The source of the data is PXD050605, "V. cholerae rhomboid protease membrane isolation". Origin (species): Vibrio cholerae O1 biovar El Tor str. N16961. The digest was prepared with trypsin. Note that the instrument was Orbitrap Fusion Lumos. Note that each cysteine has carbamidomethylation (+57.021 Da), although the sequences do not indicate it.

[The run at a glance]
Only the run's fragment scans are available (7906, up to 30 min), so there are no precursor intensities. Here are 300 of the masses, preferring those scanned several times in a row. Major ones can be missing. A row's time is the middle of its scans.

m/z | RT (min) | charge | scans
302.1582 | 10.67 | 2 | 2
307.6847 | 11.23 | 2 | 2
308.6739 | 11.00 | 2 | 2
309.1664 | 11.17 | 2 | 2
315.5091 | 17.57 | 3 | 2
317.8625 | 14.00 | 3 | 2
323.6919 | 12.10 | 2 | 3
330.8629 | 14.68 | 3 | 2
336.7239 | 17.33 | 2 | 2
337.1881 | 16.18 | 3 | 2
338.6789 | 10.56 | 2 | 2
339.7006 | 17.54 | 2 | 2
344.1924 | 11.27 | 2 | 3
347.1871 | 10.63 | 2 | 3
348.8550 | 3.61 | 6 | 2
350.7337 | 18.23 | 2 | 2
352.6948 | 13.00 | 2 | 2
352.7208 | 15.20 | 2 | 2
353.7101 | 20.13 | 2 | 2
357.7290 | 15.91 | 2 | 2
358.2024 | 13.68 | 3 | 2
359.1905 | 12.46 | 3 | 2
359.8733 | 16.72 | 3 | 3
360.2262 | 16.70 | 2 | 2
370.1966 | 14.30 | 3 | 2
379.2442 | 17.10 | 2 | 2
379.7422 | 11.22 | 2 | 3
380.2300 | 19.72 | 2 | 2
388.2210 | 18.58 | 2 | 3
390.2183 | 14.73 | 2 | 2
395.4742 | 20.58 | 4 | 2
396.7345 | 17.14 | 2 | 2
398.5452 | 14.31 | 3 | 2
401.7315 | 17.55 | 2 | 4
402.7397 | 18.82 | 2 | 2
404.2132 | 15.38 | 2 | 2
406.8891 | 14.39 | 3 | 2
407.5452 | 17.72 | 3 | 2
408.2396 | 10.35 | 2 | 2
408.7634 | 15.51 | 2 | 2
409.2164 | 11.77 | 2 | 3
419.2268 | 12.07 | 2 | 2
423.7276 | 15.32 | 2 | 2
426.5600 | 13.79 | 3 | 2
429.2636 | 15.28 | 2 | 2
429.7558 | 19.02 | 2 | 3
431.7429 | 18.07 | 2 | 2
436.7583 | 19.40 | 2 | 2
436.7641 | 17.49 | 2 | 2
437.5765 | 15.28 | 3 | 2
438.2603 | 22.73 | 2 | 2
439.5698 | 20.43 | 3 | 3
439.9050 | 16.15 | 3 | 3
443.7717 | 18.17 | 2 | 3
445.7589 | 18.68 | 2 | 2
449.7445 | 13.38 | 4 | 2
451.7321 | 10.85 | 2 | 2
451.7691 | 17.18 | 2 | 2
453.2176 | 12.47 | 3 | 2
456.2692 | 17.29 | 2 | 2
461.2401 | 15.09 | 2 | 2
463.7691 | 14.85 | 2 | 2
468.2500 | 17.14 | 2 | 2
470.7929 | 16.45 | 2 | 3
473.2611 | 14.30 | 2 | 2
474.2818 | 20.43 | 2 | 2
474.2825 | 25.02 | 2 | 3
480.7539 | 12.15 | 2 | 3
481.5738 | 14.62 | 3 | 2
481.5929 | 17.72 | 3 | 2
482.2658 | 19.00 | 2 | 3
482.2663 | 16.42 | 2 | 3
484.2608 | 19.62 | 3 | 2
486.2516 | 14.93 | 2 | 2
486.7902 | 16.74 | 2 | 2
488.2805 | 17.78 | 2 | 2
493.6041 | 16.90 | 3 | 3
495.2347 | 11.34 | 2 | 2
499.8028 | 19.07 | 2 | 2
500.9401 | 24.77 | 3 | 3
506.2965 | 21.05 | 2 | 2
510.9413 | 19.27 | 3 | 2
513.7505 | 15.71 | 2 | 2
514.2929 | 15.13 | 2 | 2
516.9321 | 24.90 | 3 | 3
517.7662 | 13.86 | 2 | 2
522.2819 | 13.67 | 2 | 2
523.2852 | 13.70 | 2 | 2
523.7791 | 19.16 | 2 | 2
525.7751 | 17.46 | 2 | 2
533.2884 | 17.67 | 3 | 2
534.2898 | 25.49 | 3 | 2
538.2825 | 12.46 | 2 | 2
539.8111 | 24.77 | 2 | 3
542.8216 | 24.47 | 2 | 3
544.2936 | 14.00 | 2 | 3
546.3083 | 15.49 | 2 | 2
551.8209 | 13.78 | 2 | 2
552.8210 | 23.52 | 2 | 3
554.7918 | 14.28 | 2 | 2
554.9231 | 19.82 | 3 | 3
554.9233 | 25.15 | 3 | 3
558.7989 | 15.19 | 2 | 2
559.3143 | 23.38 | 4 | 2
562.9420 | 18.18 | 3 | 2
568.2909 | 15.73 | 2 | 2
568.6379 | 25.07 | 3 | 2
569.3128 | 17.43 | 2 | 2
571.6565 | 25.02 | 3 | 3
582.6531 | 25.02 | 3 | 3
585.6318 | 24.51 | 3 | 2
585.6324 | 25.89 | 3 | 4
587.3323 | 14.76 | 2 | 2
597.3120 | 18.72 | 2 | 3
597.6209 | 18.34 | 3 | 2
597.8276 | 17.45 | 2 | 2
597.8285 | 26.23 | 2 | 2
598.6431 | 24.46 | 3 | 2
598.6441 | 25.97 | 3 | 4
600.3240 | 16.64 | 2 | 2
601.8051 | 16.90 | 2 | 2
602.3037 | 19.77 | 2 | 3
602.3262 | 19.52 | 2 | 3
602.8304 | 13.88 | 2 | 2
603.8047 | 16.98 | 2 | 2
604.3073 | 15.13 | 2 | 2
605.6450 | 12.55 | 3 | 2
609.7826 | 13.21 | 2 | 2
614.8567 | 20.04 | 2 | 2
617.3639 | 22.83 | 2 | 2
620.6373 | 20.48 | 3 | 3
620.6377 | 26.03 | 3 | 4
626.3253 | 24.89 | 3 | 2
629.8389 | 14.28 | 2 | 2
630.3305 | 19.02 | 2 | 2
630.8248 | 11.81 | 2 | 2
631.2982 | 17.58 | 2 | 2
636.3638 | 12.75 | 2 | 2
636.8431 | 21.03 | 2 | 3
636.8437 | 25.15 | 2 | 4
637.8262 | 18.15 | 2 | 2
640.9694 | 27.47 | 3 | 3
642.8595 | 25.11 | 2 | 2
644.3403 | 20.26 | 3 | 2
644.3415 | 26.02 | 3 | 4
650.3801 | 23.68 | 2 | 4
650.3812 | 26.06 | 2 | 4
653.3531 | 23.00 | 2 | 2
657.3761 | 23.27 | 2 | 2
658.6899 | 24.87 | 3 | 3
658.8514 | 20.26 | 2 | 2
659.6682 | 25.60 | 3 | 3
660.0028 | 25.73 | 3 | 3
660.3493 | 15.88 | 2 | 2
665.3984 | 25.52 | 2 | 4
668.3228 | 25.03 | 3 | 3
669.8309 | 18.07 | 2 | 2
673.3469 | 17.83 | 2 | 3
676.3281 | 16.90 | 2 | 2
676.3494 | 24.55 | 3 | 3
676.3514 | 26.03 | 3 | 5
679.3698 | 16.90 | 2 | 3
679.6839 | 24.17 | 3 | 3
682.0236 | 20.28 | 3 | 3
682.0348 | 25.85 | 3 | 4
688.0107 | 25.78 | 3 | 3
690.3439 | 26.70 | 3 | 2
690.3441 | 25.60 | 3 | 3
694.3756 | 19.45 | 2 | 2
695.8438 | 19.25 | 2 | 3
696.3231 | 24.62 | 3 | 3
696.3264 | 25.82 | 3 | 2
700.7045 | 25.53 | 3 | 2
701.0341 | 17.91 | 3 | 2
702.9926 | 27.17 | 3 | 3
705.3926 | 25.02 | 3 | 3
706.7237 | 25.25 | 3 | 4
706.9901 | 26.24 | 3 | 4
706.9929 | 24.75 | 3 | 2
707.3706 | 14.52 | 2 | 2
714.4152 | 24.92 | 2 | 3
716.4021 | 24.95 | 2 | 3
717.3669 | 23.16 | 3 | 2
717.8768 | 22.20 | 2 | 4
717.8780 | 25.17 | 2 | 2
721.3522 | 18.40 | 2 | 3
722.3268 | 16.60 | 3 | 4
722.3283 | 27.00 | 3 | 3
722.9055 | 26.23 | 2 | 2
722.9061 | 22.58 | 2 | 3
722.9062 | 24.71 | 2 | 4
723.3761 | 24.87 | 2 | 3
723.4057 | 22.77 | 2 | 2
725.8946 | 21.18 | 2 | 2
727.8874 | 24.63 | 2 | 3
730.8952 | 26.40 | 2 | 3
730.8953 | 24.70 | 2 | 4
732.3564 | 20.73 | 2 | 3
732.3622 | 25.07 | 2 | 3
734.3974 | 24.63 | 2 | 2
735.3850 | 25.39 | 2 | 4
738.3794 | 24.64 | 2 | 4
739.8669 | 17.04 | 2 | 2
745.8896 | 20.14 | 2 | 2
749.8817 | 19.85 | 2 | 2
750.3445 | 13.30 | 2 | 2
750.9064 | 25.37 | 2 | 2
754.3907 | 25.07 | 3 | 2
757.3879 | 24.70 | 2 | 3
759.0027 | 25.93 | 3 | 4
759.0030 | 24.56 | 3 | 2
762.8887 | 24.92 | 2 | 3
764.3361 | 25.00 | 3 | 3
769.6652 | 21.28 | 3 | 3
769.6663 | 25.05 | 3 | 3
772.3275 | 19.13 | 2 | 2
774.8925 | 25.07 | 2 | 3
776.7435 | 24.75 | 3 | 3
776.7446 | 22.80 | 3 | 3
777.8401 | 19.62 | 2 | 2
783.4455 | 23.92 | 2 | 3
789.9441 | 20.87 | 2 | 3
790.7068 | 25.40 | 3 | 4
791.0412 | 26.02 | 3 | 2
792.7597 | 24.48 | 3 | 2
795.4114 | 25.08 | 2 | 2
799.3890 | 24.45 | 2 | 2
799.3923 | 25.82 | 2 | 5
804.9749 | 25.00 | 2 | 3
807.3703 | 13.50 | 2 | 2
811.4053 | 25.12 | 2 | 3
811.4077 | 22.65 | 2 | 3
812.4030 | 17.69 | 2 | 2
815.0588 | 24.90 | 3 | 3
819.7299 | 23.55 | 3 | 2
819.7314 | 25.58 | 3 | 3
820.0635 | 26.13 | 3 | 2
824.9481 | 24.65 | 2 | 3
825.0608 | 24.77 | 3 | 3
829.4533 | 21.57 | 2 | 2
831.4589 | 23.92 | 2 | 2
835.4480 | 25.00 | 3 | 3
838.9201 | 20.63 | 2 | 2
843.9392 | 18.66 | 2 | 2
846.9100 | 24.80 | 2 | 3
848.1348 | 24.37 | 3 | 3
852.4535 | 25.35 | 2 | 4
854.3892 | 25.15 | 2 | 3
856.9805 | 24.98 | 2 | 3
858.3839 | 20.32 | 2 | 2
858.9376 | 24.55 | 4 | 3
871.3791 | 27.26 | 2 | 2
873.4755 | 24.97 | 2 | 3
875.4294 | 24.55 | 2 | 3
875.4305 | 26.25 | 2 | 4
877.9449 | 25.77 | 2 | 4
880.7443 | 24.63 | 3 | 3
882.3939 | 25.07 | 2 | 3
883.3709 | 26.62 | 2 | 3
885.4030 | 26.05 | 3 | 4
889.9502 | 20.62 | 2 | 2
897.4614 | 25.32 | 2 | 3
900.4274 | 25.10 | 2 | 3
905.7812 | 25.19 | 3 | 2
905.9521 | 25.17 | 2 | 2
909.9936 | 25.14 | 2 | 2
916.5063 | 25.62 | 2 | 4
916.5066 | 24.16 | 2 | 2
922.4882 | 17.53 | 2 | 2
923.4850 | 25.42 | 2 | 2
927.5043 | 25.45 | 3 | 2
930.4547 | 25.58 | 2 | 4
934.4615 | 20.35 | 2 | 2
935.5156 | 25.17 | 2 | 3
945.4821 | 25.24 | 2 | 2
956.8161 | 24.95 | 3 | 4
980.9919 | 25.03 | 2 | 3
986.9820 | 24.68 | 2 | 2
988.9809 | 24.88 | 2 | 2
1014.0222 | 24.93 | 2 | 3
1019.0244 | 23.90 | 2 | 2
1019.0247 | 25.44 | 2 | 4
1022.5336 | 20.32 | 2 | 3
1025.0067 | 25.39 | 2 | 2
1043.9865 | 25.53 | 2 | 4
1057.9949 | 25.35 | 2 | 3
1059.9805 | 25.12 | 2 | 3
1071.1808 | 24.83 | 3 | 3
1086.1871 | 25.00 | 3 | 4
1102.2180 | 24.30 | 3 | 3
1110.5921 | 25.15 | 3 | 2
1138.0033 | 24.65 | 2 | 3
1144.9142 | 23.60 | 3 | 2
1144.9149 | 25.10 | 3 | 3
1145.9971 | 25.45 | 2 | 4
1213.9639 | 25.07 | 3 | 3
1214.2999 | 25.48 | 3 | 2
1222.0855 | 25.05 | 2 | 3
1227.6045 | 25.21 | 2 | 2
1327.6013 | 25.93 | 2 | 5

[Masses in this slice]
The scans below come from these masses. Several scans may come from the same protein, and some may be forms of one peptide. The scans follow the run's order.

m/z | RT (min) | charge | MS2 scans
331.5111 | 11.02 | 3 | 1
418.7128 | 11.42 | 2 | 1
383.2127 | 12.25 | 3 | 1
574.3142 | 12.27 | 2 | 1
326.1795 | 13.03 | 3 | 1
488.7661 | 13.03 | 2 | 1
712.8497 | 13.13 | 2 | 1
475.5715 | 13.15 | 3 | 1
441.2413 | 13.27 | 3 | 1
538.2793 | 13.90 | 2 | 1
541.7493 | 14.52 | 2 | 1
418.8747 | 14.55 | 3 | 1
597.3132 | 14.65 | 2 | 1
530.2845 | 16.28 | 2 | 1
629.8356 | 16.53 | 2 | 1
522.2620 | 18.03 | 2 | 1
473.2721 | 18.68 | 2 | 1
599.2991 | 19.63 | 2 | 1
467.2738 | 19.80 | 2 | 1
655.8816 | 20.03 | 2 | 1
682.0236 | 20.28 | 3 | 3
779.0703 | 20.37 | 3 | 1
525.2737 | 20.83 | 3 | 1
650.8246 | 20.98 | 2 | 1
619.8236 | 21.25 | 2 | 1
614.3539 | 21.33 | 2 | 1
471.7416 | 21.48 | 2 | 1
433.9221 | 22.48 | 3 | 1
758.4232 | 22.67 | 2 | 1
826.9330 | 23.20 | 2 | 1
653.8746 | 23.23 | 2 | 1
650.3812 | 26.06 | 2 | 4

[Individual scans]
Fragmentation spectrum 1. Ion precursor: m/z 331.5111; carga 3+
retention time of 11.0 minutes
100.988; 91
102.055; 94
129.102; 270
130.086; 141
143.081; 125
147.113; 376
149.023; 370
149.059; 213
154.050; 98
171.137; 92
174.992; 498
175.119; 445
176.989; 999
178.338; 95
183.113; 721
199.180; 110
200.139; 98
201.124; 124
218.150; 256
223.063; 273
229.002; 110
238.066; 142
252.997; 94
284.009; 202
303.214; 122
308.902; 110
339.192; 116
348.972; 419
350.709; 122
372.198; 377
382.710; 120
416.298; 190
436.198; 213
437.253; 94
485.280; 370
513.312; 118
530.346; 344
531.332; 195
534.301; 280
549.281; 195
Putative IDs:
- EVSM[Oxidation]NIKR (prob. 99%)
Marked peaks: a1 at 102.055, y1 at 175.119, y3-NH3++ at 200.139, a2 at 201.124, y2 at 303.214, y5++ at 339.192, y6-CH4SO++ at 350.709, y6++ at 382.710, y3 at 416.298, y4-NH3 at 513.312, y4 at 530.346

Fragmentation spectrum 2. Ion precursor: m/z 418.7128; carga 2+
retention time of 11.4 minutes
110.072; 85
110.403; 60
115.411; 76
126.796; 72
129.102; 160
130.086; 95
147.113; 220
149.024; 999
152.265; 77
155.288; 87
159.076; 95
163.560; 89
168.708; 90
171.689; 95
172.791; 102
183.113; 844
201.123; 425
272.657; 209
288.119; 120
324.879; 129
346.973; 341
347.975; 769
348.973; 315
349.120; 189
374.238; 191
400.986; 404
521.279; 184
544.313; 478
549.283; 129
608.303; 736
Putative IDs:
- EVSM[Oxidation]NIK (prob. 98%)
Marked peaks: y1-H2O at 129.102, y1-NH3 at 130.086, y1 at 147.113, a2 at 201.123, internal SM[Oxidation]N at 349.120, y3 at 374.238, y4 at 521.279, y5-CH4SO at 544.313, y5 at 608.303

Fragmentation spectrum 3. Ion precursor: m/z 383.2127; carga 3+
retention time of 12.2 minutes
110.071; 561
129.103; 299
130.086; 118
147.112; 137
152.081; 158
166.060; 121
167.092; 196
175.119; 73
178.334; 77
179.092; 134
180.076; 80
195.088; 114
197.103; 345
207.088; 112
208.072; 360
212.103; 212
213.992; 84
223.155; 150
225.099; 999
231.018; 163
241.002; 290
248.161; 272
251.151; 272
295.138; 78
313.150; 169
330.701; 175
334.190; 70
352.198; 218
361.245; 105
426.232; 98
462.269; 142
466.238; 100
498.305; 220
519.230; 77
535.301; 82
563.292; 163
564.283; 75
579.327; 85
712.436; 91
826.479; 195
Putative IDs:
- SHPNTLHITK (prob. 99%)
Marked peaks: immonium H at 110.071, y1-H2O at 129.103, y1-NH3 at 130.086, y1 at 147.112, a2 at 197.103, b2-H2O at 207.088, internal PN at 212.103, internal LH-CO at 223.155, b2 at 225.099, y2 at 248.161, internal LH at 251.151, internal PNT-H2O at 295.138, internal PNT at 313.150, internal TLH-H2O at 334.190, internal TLH at 352.198, y3 at 361.245, internal PNTL at 426.232, y8++ at 462.269, internal NTLH at 466.238, y4 at 498.305, b5-H2O at 519.230, internal PNTLH at 563.292, y6 at 712.436, y7 at 826.479

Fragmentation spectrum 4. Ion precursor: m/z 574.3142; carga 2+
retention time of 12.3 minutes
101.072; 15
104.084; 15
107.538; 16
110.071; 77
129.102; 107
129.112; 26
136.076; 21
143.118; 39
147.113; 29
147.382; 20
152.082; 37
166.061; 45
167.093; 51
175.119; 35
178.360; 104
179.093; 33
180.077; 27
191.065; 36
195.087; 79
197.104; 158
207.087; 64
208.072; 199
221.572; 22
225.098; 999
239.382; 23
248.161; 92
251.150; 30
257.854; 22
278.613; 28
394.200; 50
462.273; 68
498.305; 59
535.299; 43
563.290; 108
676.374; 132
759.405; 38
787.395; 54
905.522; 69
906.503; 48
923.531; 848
Same neutral mass as scan 3, in a different charge state and at about the same time. The peaks in common include scan 3's b2, y1, y2, y4 and y8++.
Putative IDs:
- SHPNTLHITK (prob. 99%)
Marked peaks: immonium H at 110.071, y1-H2O at 129.102, y1 at 147.113, a2 at 197.104, b2-H2O at 207.087, b2 at 225.098, y2 at 248.161, internal LH at 251.150, b7++ at 394.200, y8++ at 462.273, y4 at 498.305, internal PNTLHI at 676.374, b7 at 787.395, y8-H2O at 905.522, y8-NH3 at 906.503, y8 at 923.531

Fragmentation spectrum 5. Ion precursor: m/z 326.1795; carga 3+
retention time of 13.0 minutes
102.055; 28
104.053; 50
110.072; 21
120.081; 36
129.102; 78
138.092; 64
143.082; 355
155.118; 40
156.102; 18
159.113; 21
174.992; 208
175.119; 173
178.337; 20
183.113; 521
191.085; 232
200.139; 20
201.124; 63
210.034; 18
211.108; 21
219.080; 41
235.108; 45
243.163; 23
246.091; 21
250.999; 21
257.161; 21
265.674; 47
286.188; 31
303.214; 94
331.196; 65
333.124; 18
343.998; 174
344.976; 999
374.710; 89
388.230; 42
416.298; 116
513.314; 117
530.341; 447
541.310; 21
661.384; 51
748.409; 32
Relative to scan 1, the neutral mass is about 15.99 Da lighter. Recurring here: scan 1's y1, y2, y3 and y4. Shifted by that mass, divided by the ion's charge: that scan's y5++ to 331.196, y6++ to 374.710.
Putative IDs:
- EVSMNIKR (prob. 99%)
Marked peaks: a1 at 102.055, immonium M at 104.053, y1 at 175.119, y3-NH3++ at 200.139, a2 at 201.124, b2-H2O at 211.108, y4-NH3++ at 257.161, y4++ at 265.674, y2-NH3 at 286.188, y2 at 303.214, y5++ at 331.196, internal SMN at 333.124, y6++ at 374.710, y3 at 416.298, y4-NH3 at 513.314, y4 at 530.341, y5 at 661.384, y6 at 748.409

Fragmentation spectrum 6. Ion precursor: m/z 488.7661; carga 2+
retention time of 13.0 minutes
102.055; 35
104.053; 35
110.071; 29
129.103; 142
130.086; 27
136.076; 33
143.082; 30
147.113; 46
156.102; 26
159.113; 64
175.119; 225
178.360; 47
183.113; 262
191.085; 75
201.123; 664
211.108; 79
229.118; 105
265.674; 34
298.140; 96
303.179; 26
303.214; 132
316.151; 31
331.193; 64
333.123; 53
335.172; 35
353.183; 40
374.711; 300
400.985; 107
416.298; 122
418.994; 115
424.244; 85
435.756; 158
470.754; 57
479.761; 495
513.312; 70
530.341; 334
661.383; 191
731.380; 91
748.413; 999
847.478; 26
Same neutral mass as scan 5, in a different charge state and at about the same time. Shared peaks include scan 5's y2, y3, y4, y4++, y5, y5++, y6 and y6++.
Putative IDs:
- EVSMNIKR (prob. 99%)
Marked peaks: a1 at 102.055, immonium M at 104.053, y1 at 175.119, a2 at 201.123, b2-H2O at 211.108, b2 at 229.118, y4++ at 265.674, b3-H2O at 298.140, y2 at 303.214, b3 at 316.151, y5++ at 331.193, internal SMN at 333.123, y6++ at 374.711, y3 at 416.298, y7++ at 424.244, p-H2O++ at 479.761, y4-NH3 at 513.312, y4 at 530.341, y5 at 661.383, y6-NH3 at 731.380, y6 at 748.413, y7 at 847.478

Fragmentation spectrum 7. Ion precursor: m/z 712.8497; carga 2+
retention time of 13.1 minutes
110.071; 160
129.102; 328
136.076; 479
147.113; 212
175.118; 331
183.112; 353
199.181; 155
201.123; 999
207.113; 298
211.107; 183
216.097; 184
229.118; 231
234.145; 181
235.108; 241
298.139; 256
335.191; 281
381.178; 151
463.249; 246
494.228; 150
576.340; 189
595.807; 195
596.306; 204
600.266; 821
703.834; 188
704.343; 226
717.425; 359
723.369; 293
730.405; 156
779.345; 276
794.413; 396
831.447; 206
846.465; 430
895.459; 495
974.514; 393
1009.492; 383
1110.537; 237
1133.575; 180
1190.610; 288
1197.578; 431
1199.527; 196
Putative IDs:
- YASEQEAEITKR (prob. 90%)
Marked peaks: immonium Y at 136.076, y1 at 175.118, a2 at 207.113, b2 at 235.108, y10++ at 595.807, y10++ M+1 at 596.306, p-NH3++ at 704.343, y6 at 717.425, y7 at 846.465, y8 at 974.514, y10 at 1190.610
Likely also present: EVSTNTAM[Oxidation]IQTSK [z=2] - y1 at 147.113, b2 at 229.118, y2 at 234.145, y3 at 335.191, y4 at 463.249, y6 at 723.369, y7 at 794.413, y8 at 895.459, y9 at 1009.492, y11 at 1197.578

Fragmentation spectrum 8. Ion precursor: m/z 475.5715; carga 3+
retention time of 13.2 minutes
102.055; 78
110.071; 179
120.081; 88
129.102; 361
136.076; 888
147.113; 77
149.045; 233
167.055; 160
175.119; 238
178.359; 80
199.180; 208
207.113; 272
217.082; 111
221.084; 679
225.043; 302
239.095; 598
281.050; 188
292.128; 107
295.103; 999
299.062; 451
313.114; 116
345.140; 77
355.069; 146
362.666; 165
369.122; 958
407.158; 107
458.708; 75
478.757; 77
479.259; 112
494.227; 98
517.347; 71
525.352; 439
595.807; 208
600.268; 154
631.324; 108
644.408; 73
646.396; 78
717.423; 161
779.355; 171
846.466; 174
The same neutral mass as scan 7, in a different charge state and at about the same time. Shared peaks include that scan's y1, y6, y7 and y10++.
Putative IDs:
- YASEQEAEITKR (prob. 99%)
Marked peaks: immonium E at 102.055, immonium Y at 136.076, y1 at 175.119, a2 at 207.113, internal SEQ at 345.140, y8-H2O++ at 478.757, y8-NH3++ at 479.259, y4 at 517.347, y10++ at 595.807, y11++ at 631.324, y5 at 646.396, y6 at 717.423, y7 at 846.466

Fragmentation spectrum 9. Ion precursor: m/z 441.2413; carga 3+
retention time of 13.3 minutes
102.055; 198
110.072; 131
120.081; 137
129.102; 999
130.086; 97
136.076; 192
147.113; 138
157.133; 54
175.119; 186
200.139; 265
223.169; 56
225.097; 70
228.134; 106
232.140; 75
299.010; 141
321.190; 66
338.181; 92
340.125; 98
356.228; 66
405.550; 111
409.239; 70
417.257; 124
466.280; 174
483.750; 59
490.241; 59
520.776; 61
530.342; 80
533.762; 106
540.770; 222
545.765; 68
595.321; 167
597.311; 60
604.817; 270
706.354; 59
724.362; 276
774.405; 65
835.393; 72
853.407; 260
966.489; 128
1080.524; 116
Putative IDs:
- IKNLEEEYRK (prob. 99%)
Marked peaks: immonium E at 102.055, y1-H2O at 129.102, y1-NH3 at 130.086, immonium Y at 136.076, y1 at 147.113, b3 at 356.228, y3 at 466.280, y7++ at 483.750, y8++ at 540.770, y4 at 595.321, y9++ at 604.817, y5-H2O at 706.354, y5 at 724.362, y6-H2O at 835.393, y6 at 853.407, y7 at 966.489, y8 at 1080.524

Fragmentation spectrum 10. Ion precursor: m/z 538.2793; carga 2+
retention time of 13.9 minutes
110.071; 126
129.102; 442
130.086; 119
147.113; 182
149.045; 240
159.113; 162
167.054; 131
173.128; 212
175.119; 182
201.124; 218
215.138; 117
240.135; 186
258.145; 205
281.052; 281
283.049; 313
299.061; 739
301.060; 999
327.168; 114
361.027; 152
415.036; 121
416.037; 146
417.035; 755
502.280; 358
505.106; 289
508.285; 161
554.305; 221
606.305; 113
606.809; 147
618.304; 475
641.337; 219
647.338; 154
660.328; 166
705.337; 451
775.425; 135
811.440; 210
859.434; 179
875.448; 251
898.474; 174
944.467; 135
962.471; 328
Putative IDs:
- ISGLSPQAM[Oxidation]R (prob. 99%)
Marked peaks: a2 at 173.128, y1 at 175.119, b2 at 201.124, b3-H2O at 240.135, b3 at 258.145, y5-CH4SO at 554.305, y5 at 618.304, y6-CH4SO at 641.337, y6 at 705.337, y8-CH4SO at 811.440, y8 at 875.448, y9-CH4SO at 898.474, y9-H2O at 944.467, y9 at 962.471

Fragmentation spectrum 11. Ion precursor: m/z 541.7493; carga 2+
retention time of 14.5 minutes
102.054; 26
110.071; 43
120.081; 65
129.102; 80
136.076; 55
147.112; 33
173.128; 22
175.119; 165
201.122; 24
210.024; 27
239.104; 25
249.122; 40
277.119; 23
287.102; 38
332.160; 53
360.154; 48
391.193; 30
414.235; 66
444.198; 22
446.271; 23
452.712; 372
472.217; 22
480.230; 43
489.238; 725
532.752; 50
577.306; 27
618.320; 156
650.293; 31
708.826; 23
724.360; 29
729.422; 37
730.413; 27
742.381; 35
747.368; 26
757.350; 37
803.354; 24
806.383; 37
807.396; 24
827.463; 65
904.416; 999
Putative IDs:
- FEGVAEAM[Oxidation]GR (prob. 90%)
Marked peaks: immonium E at 102.054, immonium F at 120.081, y1 at 175.119, a2 at 249.122, b2 at 277.119, p-H2O++ at 532.752, y6 at 650.293, y8-CH4SO at 742.381, y8 at 806.383

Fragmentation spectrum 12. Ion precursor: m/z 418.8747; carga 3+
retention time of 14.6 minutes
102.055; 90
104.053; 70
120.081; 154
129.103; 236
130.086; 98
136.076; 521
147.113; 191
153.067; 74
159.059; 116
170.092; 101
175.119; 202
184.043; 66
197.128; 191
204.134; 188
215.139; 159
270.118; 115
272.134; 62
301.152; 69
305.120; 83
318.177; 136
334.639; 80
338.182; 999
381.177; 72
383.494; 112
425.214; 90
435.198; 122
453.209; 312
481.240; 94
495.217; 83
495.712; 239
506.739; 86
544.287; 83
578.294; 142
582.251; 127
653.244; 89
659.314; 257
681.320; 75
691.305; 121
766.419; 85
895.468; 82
Putative IDs:
- ELYRDPYNGK (prob. 99%)
Marked peaks: a1 at 102.055, y1-H2O at 129.103, y1-NH3 at 130.086, immonium Y at 136.076, y1 at 147.113, y2 at 204.134, a2 at 215.139, y3-NH3 at 301.152, y3 at 318.177, y7++ at 425.214, internal YRD at 435.198, y4 at 481.240, b4-H2O at 544.287, y5 at 578.294, b5-H2O at 659.314

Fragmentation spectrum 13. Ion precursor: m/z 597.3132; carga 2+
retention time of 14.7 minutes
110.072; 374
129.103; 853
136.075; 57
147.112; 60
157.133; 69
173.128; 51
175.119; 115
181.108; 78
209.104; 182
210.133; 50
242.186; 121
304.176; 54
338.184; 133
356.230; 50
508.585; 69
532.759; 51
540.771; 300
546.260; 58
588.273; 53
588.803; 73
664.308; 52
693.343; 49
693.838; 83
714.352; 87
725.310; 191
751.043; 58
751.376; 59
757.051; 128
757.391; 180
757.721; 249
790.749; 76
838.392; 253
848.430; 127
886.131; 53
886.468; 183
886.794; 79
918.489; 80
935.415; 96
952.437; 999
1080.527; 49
Compared with scan 9, this peptide measures about 128.09 Da lighter. The peaks in common include that scan's b3. Shifted by that mass, divided by the ion's charge: scan 9's y3 to 338.184 (y2 here), y6 to 725.310 (y5 here), y7 to 838.392 (y6 here), y8 to 952.437 (y7 here), y9++ to 540.771 (y8++ here).
Putative IDs:
- IKNLEEEYR (prob. 99%)
Marked peaks: immonium Y at 136.075, y1 at 175.119, b2 at 242.186, y2 at 338.184, b3 at 356.230, y8++ at 540.771, p-NH3++ at 588.803, y5 at 725.310, y6 at 838.392, y7-NH3 at 935.415, y7 at 952.437, y8 at 1080.527

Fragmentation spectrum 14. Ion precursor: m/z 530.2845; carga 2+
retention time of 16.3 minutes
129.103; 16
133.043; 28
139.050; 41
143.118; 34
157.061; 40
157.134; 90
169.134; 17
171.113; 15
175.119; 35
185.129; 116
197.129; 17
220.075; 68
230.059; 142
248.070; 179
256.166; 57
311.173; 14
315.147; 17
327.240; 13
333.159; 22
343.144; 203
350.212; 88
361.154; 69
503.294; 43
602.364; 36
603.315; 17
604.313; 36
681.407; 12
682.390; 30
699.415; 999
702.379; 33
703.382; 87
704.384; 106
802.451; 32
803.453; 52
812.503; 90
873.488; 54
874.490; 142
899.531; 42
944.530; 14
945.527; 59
Putative IDs:
- CSIPVNTIR (prob. 99%)
Marked peaks: a1 at 133.043, internal PV-CO at 169.134, y1 at 175.119, internal PV at 197.129, a2 at 220.075, b2-H2O at 230.059, b2 at 248.070, internal PVN at 311.173, a3 at 333.159, b3-H2O at 343.144, y6++ at 350.212, b3 at 361.154, y4 at 503.294, y5 at 602.364, y6-H2O at 681.407, y6-NH3 at 682.390, y6 at 699.415, y7 at 812.503, y8 at 899.531

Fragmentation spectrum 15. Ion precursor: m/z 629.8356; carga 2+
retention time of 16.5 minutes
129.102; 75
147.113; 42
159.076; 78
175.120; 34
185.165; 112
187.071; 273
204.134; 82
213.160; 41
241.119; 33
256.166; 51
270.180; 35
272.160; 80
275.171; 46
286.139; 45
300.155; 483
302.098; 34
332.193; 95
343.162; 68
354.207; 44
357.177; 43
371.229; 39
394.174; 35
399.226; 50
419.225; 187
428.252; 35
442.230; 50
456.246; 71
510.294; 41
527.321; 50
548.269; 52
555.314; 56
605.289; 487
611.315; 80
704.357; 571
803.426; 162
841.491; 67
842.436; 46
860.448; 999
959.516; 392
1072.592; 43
Putative IDs:
- GEIVGVVGESGAGK (prob. 99%)
Marked peaks: y1-H2O at 129.102, y1 at 147.113, a2 at 159.076, internal IV-CO at 185.165, b2 at 187.071, y2 at 204.134, internal IV at 213.160, internal VGV at 256.166, internal IVG at 270.180, a3 at 272.160, y3 at 275.171, internal VGE at 286.139, b3 at 300.155, y4 at 332.193, a4 at 371.229, b4 at 399.226, y5 at 419.225, a5 at 428.252, b5 at 456.246, a6 at 527.321, y6 at 548.269, b6 at 555.314, y7 at 605.289, y8 at 704.357, y9 at 803.426, y10-H2O at 842.436, y10 at 860.448, y11 at 959.516, y12 at 1072.592

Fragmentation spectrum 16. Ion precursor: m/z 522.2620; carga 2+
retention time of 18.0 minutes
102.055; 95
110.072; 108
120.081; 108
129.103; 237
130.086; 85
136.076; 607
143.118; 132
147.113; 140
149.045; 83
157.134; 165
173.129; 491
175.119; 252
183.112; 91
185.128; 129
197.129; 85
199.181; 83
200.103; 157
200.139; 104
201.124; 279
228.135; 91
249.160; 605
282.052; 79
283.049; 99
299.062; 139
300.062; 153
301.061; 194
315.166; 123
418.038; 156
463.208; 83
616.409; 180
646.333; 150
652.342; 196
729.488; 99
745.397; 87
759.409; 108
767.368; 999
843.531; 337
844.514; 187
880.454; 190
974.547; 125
Putative IDs:
- YIDNYLSR (prob. 99%)
Marked peaks: immonium Y at 136.076, y1 at 175.119, a2 at 249.160, y5 at 652.342, y6 at 767.368, y7 at 880.454

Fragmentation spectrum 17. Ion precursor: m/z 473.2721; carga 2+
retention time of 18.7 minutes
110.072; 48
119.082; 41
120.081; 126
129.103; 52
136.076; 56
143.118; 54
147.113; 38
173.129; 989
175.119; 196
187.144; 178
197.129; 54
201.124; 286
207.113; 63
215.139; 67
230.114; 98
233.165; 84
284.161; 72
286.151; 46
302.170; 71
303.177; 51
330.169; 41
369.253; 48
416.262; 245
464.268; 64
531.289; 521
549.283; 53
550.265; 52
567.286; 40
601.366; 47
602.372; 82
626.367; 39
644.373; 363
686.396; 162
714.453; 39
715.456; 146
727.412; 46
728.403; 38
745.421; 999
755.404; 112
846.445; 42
Putative IDs:
- SLTLDIQR (prob. 95%)
Marked peaks: a2 at 173.129, y1 at 175.119, internal LT-CO at 187.144, internal LT-H2O at 197.129, b2 at 201.124, internal LT at 215.139, b3-H2O at 284.161, y2-NH3 at 286.151, b3 at 302.170, y2 at 303.177, y3 at 416.262, p-H2O++ at 464.268, y4 at 531.289, y5-H2O at 626.367, y5 at 644.373, y6-H2O at 727.412, y6 at 745.421

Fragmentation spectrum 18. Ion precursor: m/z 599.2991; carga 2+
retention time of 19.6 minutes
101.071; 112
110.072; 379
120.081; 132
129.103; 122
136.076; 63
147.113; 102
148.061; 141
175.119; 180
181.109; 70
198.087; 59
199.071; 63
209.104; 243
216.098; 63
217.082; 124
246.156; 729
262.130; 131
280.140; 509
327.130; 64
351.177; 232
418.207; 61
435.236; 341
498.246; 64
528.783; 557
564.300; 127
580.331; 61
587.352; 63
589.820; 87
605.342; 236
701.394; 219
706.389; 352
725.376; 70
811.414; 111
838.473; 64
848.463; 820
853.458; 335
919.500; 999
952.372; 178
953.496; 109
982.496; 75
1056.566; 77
Putative IDs:
- GASEFTGIPYR (prob. 99%)
Marked peaks: a2 at 101.071, immonium F at 120.081, immonium Y at 136.076, y1 at 175.119, b3-H2O at 198.087, b3 at 216.098, b4-H2O at 327.130, y3-NH3 at 418.207, y3 at 435.236, y5 at 605.342, y6 at 706.389, y7 at 853.458, y8 at 982.496
Likely also present: AAHAFNLLDAR [z=2] - y2 at 246.156, b3 at 280.140, b4 at 351.177, b5 at 498.246, y5 at 587.352, y6 at 701.394, b7 at 725.376, y7 at 848.463, y8 at 919.500, y9 at 1056.566

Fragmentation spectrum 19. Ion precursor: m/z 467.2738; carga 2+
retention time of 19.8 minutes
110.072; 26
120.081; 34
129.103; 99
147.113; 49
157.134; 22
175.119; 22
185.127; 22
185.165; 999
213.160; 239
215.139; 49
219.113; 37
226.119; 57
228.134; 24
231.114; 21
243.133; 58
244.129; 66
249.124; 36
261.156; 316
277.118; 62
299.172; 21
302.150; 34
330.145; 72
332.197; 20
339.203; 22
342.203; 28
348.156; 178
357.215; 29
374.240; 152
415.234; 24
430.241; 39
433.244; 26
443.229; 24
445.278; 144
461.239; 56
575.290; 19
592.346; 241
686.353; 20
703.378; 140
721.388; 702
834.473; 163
Putative IDs:
- VIEFALNK (prob. 99%)
Marked peaks: immonium F at 120.081, y1-H2O at 129.103, y1 at 147.113, internal AL-CO at 157.134, internal AL at 185.127, a2 at 185.165, b2 at 213.160, internal IE-CO at 215.139, internal FA at 219.113, internal LN at 228.134, internal IE at 243.133, y2-NH3 at 244.129, internal EF-CO at 249.124, y2 at 261.156, internal EF at 277.118, internal ALN at 299.172, internal EFA-H2O at 330.145, internal FAL at 332.197, b3 at 342.203, internal EFA at 348.156, y3-NH3 at 357.215, y3 at 374.240, y4 at 445.278, internal IEFA at 461.239, y5 at 592.346, y6-H2O at 703.378, y6 at 721.388, y7 at 834.473

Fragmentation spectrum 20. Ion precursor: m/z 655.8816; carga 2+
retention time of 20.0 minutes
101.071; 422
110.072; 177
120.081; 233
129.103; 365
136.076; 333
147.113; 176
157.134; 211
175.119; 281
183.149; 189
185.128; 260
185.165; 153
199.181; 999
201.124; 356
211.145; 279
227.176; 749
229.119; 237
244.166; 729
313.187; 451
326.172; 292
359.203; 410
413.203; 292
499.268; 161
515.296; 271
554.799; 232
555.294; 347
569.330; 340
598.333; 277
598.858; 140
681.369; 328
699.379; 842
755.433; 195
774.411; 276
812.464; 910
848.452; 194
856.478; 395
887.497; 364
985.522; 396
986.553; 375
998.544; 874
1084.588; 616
Putative IDs:
- IIVETVSPIDPK (prob. 50%)
- ILVETVSPIDPK (prob. 50%)
Marked peaks (top candidate): y1-H2O at 129.103, y1 at 147.113, a2 at 199.181, b2 at 227.176, y2 at 244.166, internal PID at 326.172, internal SPID at 413.203, y5 at 569.330, y7 at 755.433, y8 at 856.478, y9 at 985.522, y10 at 1084.588

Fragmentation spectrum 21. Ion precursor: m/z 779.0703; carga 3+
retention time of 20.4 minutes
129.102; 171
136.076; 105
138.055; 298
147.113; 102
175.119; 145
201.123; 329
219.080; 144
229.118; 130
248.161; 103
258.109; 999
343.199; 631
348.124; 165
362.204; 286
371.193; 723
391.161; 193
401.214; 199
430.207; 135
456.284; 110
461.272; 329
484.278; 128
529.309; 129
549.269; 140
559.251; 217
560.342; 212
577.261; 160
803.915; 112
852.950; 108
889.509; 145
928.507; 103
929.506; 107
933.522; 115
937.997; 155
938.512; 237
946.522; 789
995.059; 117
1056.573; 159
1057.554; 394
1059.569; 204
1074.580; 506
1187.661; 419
Putative IDs:
- AM[Oxidation]ELGLVNSDKDIYQLKPER (prob. 90%)
Marked peaks: immonium Y at 136.076, y1 at 175.119, b2 at 219.080, b3 at 348.124, y3 at 401.214, y4 at 529.309, y14++ at 852.950, y7 at 933.522, y16++ at 937.997
Likely also present: AADIIQGTEVVVNTK [z=2] - y1 at 147.113, y2 at 248.161, b3 at 258.109, y3 at 362.204, b4 at 371.193, y4 at 461.272, b5 at 484.278, y5 at 560.342, y9 at 946.522, y10 at 1074.580, y11 at 1187.661

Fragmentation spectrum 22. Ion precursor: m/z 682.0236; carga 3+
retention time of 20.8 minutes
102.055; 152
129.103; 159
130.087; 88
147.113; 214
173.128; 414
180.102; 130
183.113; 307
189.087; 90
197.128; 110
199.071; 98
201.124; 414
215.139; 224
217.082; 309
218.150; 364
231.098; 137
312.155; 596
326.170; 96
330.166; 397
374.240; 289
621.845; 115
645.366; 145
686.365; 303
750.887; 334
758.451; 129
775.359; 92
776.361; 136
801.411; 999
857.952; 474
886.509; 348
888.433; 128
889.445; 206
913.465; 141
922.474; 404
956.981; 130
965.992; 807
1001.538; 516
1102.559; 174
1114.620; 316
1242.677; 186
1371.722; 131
Putative IDs:
- ISELTEEQIDQLRDGVAK (prob. 99%)
Marked peaks: immonium E at 102.055, y1-H2O at 129.103, y1-NH3 at 130.087, y1 at 147.113, a2 at 173.128, b2-H2O at 183.113, internal SE-CO at 189.087, internal LT-H2O at 197.128, internal SE-H2O at 199.071, b2 at 201.124, internal LT at 215.139, internal SE at 217.082, y2 at 218.150, internal TE at 231.098, b3-H2O at 312.155, b3 at 330.166, y4 at 374.240, y11++ at 621.845, y6 at 645.366, y12++ at 686.365, y13++ at 750.887, y7 at 758.451, y14++ at 801.411, y15++ at 857.952, y8 at 886.509, y16-H2O++ at 913.465, y16++ at 922.474, y17-H2O++ at 956.981, y17++ at 965.992, y9 at 1001.538, y10 at 1114.620, y11 at 1242.677, y12 at 1371.722

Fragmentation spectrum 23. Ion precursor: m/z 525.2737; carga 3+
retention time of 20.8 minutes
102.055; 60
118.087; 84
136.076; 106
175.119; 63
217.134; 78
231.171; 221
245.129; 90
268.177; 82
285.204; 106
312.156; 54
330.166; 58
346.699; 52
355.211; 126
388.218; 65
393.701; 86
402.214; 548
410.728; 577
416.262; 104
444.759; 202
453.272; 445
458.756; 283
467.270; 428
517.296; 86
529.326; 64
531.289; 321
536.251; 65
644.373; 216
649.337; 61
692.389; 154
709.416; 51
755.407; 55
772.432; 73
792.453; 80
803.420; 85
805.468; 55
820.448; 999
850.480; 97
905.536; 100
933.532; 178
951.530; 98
Relative to scan 22, this peptide measures about 470.25 Da lighter. Shared peaks include scan 22's b3. Shifted by that mass: scan 22's y6 to 175.119 (y1 here), y8 to 416.262 (y3 here), y9 to 531.289 (y4 here), y10 to 644.373 (y5 here), y11 to 772.432 (y6 here).
Putative IDs:
- ISELTEEQIDQLR (prob. 90%)
Marked peaks: immonium E at 102.055, y1 at 175.119, b3-H2O at 312.156, b3 at 330.166, y3 at 416.262, y4 at 531.289, y5 at 644.373, y6-NH3 at 755.407, y6 at 772.432

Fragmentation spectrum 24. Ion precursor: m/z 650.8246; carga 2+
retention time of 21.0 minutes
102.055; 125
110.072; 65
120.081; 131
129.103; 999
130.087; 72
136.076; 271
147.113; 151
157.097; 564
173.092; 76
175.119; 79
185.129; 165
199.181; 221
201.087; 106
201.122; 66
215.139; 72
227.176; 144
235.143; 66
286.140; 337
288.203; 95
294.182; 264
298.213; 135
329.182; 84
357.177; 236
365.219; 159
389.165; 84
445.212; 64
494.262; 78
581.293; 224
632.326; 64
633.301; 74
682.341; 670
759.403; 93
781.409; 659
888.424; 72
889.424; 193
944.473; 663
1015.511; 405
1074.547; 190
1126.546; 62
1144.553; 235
Putative IDs:
- GVEAYVTSEAFK (prob. 99%)
Marked peaks: immonium E at 102.055, immonium F at 120.081, a2 at 129.103, y1-NH3 at 130.087, immonium Y at 136.076, y1 at 147.113, b2 at 157.097, internal EA-CO at 173.092, internal EA at 201.087, internal VT at 201.122, b3 at 286.140, y2 at 294.182, a4 at 329.182, b4 at 357.177, y3 at 365.219, internal TSEA at 389.165, y4 at 494.262, y5 at 581.293, y6 at 682.341, y7 at 781.409, y8 at 944.473, y9 at 1015.511, y10-H2O at 1126.546, y10 at 1144.553

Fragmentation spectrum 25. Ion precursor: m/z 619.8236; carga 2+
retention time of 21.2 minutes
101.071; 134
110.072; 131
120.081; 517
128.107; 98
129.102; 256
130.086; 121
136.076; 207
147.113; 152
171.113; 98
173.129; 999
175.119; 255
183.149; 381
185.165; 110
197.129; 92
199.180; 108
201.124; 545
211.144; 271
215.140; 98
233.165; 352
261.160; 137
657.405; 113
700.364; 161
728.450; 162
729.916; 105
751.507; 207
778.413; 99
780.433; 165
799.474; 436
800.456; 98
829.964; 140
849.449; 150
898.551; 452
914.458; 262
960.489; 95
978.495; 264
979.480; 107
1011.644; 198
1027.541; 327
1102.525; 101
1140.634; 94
Putative IDs:
- IFEAFNGAIEK (prob. 90%)
Marked peaks: immonium F at 120.081, y1-H2O at 129.102, y1-NH3 at 130.086, y1 at 147.113, a2 at 233.165, b2 at 261.160, y7 at 778.413, y8 at 849.449, y9-H2O at 960.489, y9 at 978.495

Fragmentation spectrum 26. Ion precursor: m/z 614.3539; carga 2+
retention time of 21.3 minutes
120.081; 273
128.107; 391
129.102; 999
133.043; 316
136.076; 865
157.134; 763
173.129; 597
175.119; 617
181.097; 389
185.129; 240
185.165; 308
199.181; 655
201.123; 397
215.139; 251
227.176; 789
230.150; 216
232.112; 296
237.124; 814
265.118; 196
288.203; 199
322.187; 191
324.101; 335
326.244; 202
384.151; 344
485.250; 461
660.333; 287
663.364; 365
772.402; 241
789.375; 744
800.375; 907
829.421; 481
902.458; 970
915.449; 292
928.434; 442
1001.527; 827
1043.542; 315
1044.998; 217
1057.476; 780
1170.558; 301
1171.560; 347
Putative IDs:
- LLVIEDDAAIR (prob. 99%)
Marked peaks: y1 at 175.119, a2 at 199.181, b2 at 227.176, y2 at 288.203, b3 at 326.244, y6 at 660.333, y7 at 789.375, y8 at 902.458, y9 at 1001.527
Likely also present: VTYCVTKDGEKIEQWEYFR [z=4] - b2 at 201.123, y2 at 322.187, y3 at 485.250, y5 at 800.375, y6 at 928.434, y7 at 1057.476, y8 at 1170.558

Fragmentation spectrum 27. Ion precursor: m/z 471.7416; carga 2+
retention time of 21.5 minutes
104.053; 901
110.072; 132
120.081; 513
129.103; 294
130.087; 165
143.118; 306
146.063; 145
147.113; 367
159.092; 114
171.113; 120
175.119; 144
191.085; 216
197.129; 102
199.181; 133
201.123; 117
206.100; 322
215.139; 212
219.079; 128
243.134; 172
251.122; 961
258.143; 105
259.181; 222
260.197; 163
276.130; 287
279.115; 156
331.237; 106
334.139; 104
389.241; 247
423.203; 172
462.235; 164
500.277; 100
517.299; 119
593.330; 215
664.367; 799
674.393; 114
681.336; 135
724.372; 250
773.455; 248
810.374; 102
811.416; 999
Putative IDs:
- MFFQIEK (prob. 95%)
Marked peaks: immonium M at 104.053, immonium F at 120.081, y1-H2O at 129.103, y1-NH3 at 130.087, y1 at 147.113, internal IE-CO at 215.139, internal IE at 243.134, a2 at 251.122, y2-H2O at 258.143, b2 at 279.115, y3 at 389.241, internal FFQ at 423.203, y4-NH3 at 500.277, y4 at 517.299, y5 at 664.367

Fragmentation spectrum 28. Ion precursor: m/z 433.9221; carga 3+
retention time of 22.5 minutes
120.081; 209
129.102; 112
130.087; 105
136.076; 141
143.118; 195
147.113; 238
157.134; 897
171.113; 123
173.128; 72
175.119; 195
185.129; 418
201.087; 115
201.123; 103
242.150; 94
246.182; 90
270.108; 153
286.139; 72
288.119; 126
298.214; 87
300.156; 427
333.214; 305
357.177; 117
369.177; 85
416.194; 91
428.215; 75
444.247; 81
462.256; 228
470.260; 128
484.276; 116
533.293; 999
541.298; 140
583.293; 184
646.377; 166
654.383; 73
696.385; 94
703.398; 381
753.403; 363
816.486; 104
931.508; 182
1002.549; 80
Putative IDs:
- AILADLGIAESVK (prob. 99%)
Marked peaks: y1-H2O at 129.102, y1-NH3 at 130.087, internal LG-CO at 143.118, y1 at 147.113, a2 at 157.134, internal LG at 171.113, b2 at 185.129, internal AE at 201.087, internal GIA at 242.150, y2 at 246.182, internal AES-H2O at 270.108, internal DLG at 286.139, internal AES at 288.119, b3 at 298.214, internal LAD at 300.156, y3 at 333.214, internal ADLG at 357.177, y4-H2O at 444.247, y4 at 462.256, b5 at 484.276, y5 at 533.293, y6 at 646.377, b7 at 654.383, y7 at 703.398, y8 at 816.486, y9 at 931.508, y10 at 1002.549

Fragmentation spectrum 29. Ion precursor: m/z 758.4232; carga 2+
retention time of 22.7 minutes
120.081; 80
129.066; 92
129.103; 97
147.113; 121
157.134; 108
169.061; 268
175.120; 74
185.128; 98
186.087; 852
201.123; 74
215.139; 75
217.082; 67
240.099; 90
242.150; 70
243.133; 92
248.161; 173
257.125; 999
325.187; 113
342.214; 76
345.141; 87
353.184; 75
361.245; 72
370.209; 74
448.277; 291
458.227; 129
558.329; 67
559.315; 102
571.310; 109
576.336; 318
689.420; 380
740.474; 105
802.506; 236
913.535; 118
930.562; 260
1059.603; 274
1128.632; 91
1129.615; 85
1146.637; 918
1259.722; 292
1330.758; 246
Putative IDs:
- GQALSEQLIQSLTK (prob. 99%)
Marked peaks: y1-H2O at 129.103, y1 at 147.113, internal AL-CO at 157.134, b2-NH3 at 169.061, internal AL at 185.128, b2 at 186.087, internal LS at 201.123, internal LT at 215.139, internal SE at 217.082, b3-NH3 at 240.099, internal QL at 242.150, y2 at 248.161, b3 at 257.125, a4 at 342.214, internal SEQ at 345.141, b4-NH3 at 353.184, y3 at 361.245, b4 at 370.209, y4 at 448.277, internal LSEQ at 458.227, y5-H2O at 558.329, y5-NH3 at 559.315, y5 at 576.336, y6 at 689.420, y7 at 802.506, y8-NH3 at 913.535, y8 at 930.562, y9 at 1059.603, y10-H2O at 1128.632, y10-NH3 at 1129.615, y10 at 1146.637, y11 at 1259.722, y12 at 1330.758

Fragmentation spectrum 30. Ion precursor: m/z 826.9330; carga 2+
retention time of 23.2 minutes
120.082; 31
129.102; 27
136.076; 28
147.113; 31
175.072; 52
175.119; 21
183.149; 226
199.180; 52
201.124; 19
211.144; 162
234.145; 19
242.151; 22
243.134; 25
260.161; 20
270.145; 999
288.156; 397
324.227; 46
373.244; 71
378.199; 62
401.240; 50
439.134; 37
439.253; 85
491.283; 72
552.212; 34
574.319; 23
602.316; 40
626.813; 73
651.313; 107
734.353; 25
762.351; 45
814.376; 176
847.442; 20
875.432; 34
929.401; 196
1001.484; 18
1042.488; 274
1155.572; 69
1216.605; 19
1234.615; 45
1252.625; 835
Putative IDs:
- SSLIPIIDYCLGSSK (prob. 99%)
Marked peaks: y1-H2O at 129.102, immonium Y at 136.076, y1 at 147.113, b2 at 175.072, internal IP-CO at 183.149, internal SL at 201.124, internal IP at 211.144, y2 at 234.145, a3 at 260.161, b3-H2O at 270.145, b3 at 288.156, internal LIP at 324.227, a4 at 373.244, y4 at 378.199, b4 at 401.240, internal PIID at 439.253, y5 at 491.283, internal IDYC at 552.212, internal PIIDY at 602.316, y11++ at 626.813, y6 at 651.313, internal PIIDYC at 762.351, y7 at 814.376, y8 at 929.401, y9 at 1042.488, y10 at 1155.572, y11-H2O at 1234.615, y11 at 1252.625

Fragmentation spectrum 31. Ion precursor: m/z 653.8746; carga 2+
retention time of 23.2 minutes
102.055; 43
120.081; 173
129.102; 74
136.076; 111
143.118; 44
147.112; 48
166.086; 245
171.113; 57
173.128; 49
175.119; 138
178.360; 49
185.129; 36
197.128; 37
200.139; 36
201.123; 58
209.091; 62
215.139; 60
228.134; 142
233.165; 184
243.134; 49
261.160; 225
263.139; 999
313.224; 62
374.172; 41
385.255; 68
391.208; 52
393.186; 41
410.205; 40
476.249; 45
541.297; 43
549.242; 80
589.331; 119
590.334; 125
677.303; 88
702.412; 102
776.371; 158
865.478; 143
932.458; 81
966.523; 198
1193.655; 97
Putative IDs:
- IGGLTYLLEATR (prob. 99%)
Marked peaks: immonium E at 102.055, immonium Y at 136.076, a2 at 143.118, b2 at 171.113, y1 at 175.119, a3 at 200.139, b3 at 228.134, y4 at 476.249, y5 at 589.331, y6 at 702.412, y7 at 865.478, y8 at 966.523, y11 at 1193.655

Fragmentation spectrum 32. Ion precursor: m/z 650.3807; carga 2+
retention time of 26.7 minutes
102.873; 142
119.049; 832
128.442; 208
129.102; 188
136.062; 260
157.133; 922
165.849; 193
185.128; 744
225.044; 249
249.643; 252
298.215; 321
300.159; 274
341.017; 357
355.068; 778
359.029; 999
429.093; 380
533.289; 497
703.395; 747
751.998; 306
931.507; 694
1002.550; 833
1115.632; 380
Same neutral mass as scan 28, in a different charge state, but 4 min later. Shared peaks include scan 28's b2, b3, y5, y7, y9 and y10.
Putative IDs:
- AILADLGIAESVK (prob. 90%)
Marked peaks: y1-H2O at 129.102, a2 at 157.133, b2 at 185.128, b3 at 298.215, y5 at 533.289, y7 at 703.395, y9 at 931.507, y10 at 1002.550, y11 at 1115.632

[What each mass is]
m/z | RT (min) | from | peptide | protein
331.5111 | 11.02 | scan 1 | EVSM[Oxidation]NIKR | rpsM
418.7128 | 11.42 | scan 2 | EVSM[Oxidation]NIK | rpsM
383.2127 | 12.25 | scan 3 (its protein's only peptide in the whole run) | SHPNTLHITK | Agglutination protein (Q9KSS3) (rests on one peptide)
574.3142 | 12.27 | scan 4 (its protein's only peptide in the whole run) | SHPNTLHITK | Agglutination protein (Q9KSS3) (rests on one peptide)
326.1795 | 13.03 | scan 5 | EVSMNIKR | rpsM
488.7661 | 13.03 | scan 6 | EVSMNIKR | rpsM
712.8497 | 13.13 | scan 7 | YASEQEAEITKR | Plasmid-related protein (Q9KUM5)
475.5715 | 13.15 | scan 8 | YASEQEAEITKR | Plasmid-related protein (Q9KUM5)
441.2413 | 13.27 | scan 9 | IKNLEEEYRK | Plasmid-related protein (Q9KUM5)
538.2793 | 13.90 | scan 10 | ISGLSPQAM[Oxidation]R | Peptide ABC transporter, ATP-binding protein (Q9KVH6)
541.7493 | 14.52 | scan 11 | FEGVAEAM[Oxidation]GR | Acyl-coenzyme A dehydrogenase (Q9KRA2)
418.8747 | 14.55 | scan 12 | ELYRDPYNGK | Phage shock protein C (Q9KRG6)
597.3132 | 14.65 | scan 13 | IKNLEEEYR | Plasmid-related protein (Q9KUM5)
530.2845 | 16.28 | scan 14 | CSIPVNTIR | Plasmid-related protein (Q9KUM5)
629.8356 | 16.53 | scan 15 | GEIVGVVGESGAGK | Peptide ABC transporter, ATP-binding protein (Q9KVH6)
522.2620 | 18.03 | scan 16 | YIDNYLSR | Membrane-bound lytic murein transglycosylase C (Q9KUR5)
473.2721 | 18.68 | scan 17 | SLTLDIQR | Peptide ABC transporter, ATP-binding protein (Q9KVH6)
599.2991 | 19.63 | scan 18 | GASEFTGIPYR | HTH cro/C1-type domain-containing protein (Q9KR43)
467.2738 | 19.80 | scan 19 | VIEFALNK | Plasmid-related protein (Q9KUM5)
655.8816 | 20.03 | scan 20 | IIVETVSPIDPK (I or L uncertain) | Membrane-bound lytic murein transglycosylase C (Q9KUR5)
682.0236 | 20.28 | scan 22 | ISELTEEQIDQLRDGVAK | rpsM
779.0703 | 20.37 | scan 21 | AM[Oxidation]ELGLVNSDKDIYQLKPER | Plasmid-related protein (Q9KUM5)
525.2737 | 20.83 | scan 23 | ISELTEEQIDQLR | rpsM
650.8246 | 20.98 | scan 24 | GVEAYVTSEAFK | Phage shock protein C (Q9KRG6)
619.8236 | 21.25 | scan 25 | IFEAFNGAIEK | Plasmid-related protein (Q9KUM5)
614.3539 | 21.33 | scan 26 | LLVIEDDAAIR | Sigma-54 dependent transcriptional activator (Q9KQ66)
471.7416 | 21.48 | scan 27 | MFFQIEK | Plasmid-related protein (Q9KUM5)
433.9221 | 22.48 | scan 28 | AILADLGIAESVK | rpsM
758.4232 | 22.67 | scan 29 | GQALSEQLIQSLTK | Sigma-54 dependent transcriptional activator (Q9KQ66)
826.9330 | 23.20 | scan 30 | SSLIPIIDYCLGSSK | Plasmid-related protein (Q9KUM5)
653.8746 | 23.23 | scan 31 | IGGLTYLLEATR | Acyl-coenzyme A dehydrogenase (Q9KRA2)
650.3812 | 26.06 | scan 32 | AILADLGIAESVK | rpsM

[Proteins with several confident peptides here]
- Scans 1, 2, 5, 6, 22, 23, 28 and 32: 5 peptides of Small ribosomal subunit protein uS13 (rpsM, Q9KP05). These scans cover residues 32-62 and 72-79 of its 118 residues.
- Scans 7, 8, 9, 13, 14, 19, 21, 25, 27 and 30: 9 peptides of Plasmid-related protein (VC_0490, Q9KUM5). These scans cover residues 1-7, 21-28, 41-64, 206-215, 241-260, 284-295 and 601-611 of its 653 residues.
- Scans 10, 15 and 17: 3 peptides of Peptide ABC transporter, ATP-binding protein (VC_0170, Q9KVH6). These scans cover residues 25-46 and 75-84 of its 571 residues.
- Scans 11 and 31: 2 peptides of Acyl-coenzyme A dehydrogenase (VC_1740, Q9KRA2). These scans cover residues 351-372 of its 760 residues.
- Scans 12 and 24: 2 peptides of Phage shock protein C (VC_1676, Q9KRG6). These scans cover residues 14-23 and 119-130 of its 138 residues.
- Scans 16 and 20: 2 peptides of Membrane-bound lytic murein transglycosylase C (VC_0450, Q9KUR5). These scans cover residues 105-112 and 122-133 of its 396 residues.
- Scans 26 and 29: 2 peptides of Sigma-54 dependent transcriptional activator (VC_2137, Q9KQ66). These scans cover residues 7-17 and 58-71 of its 488 residues.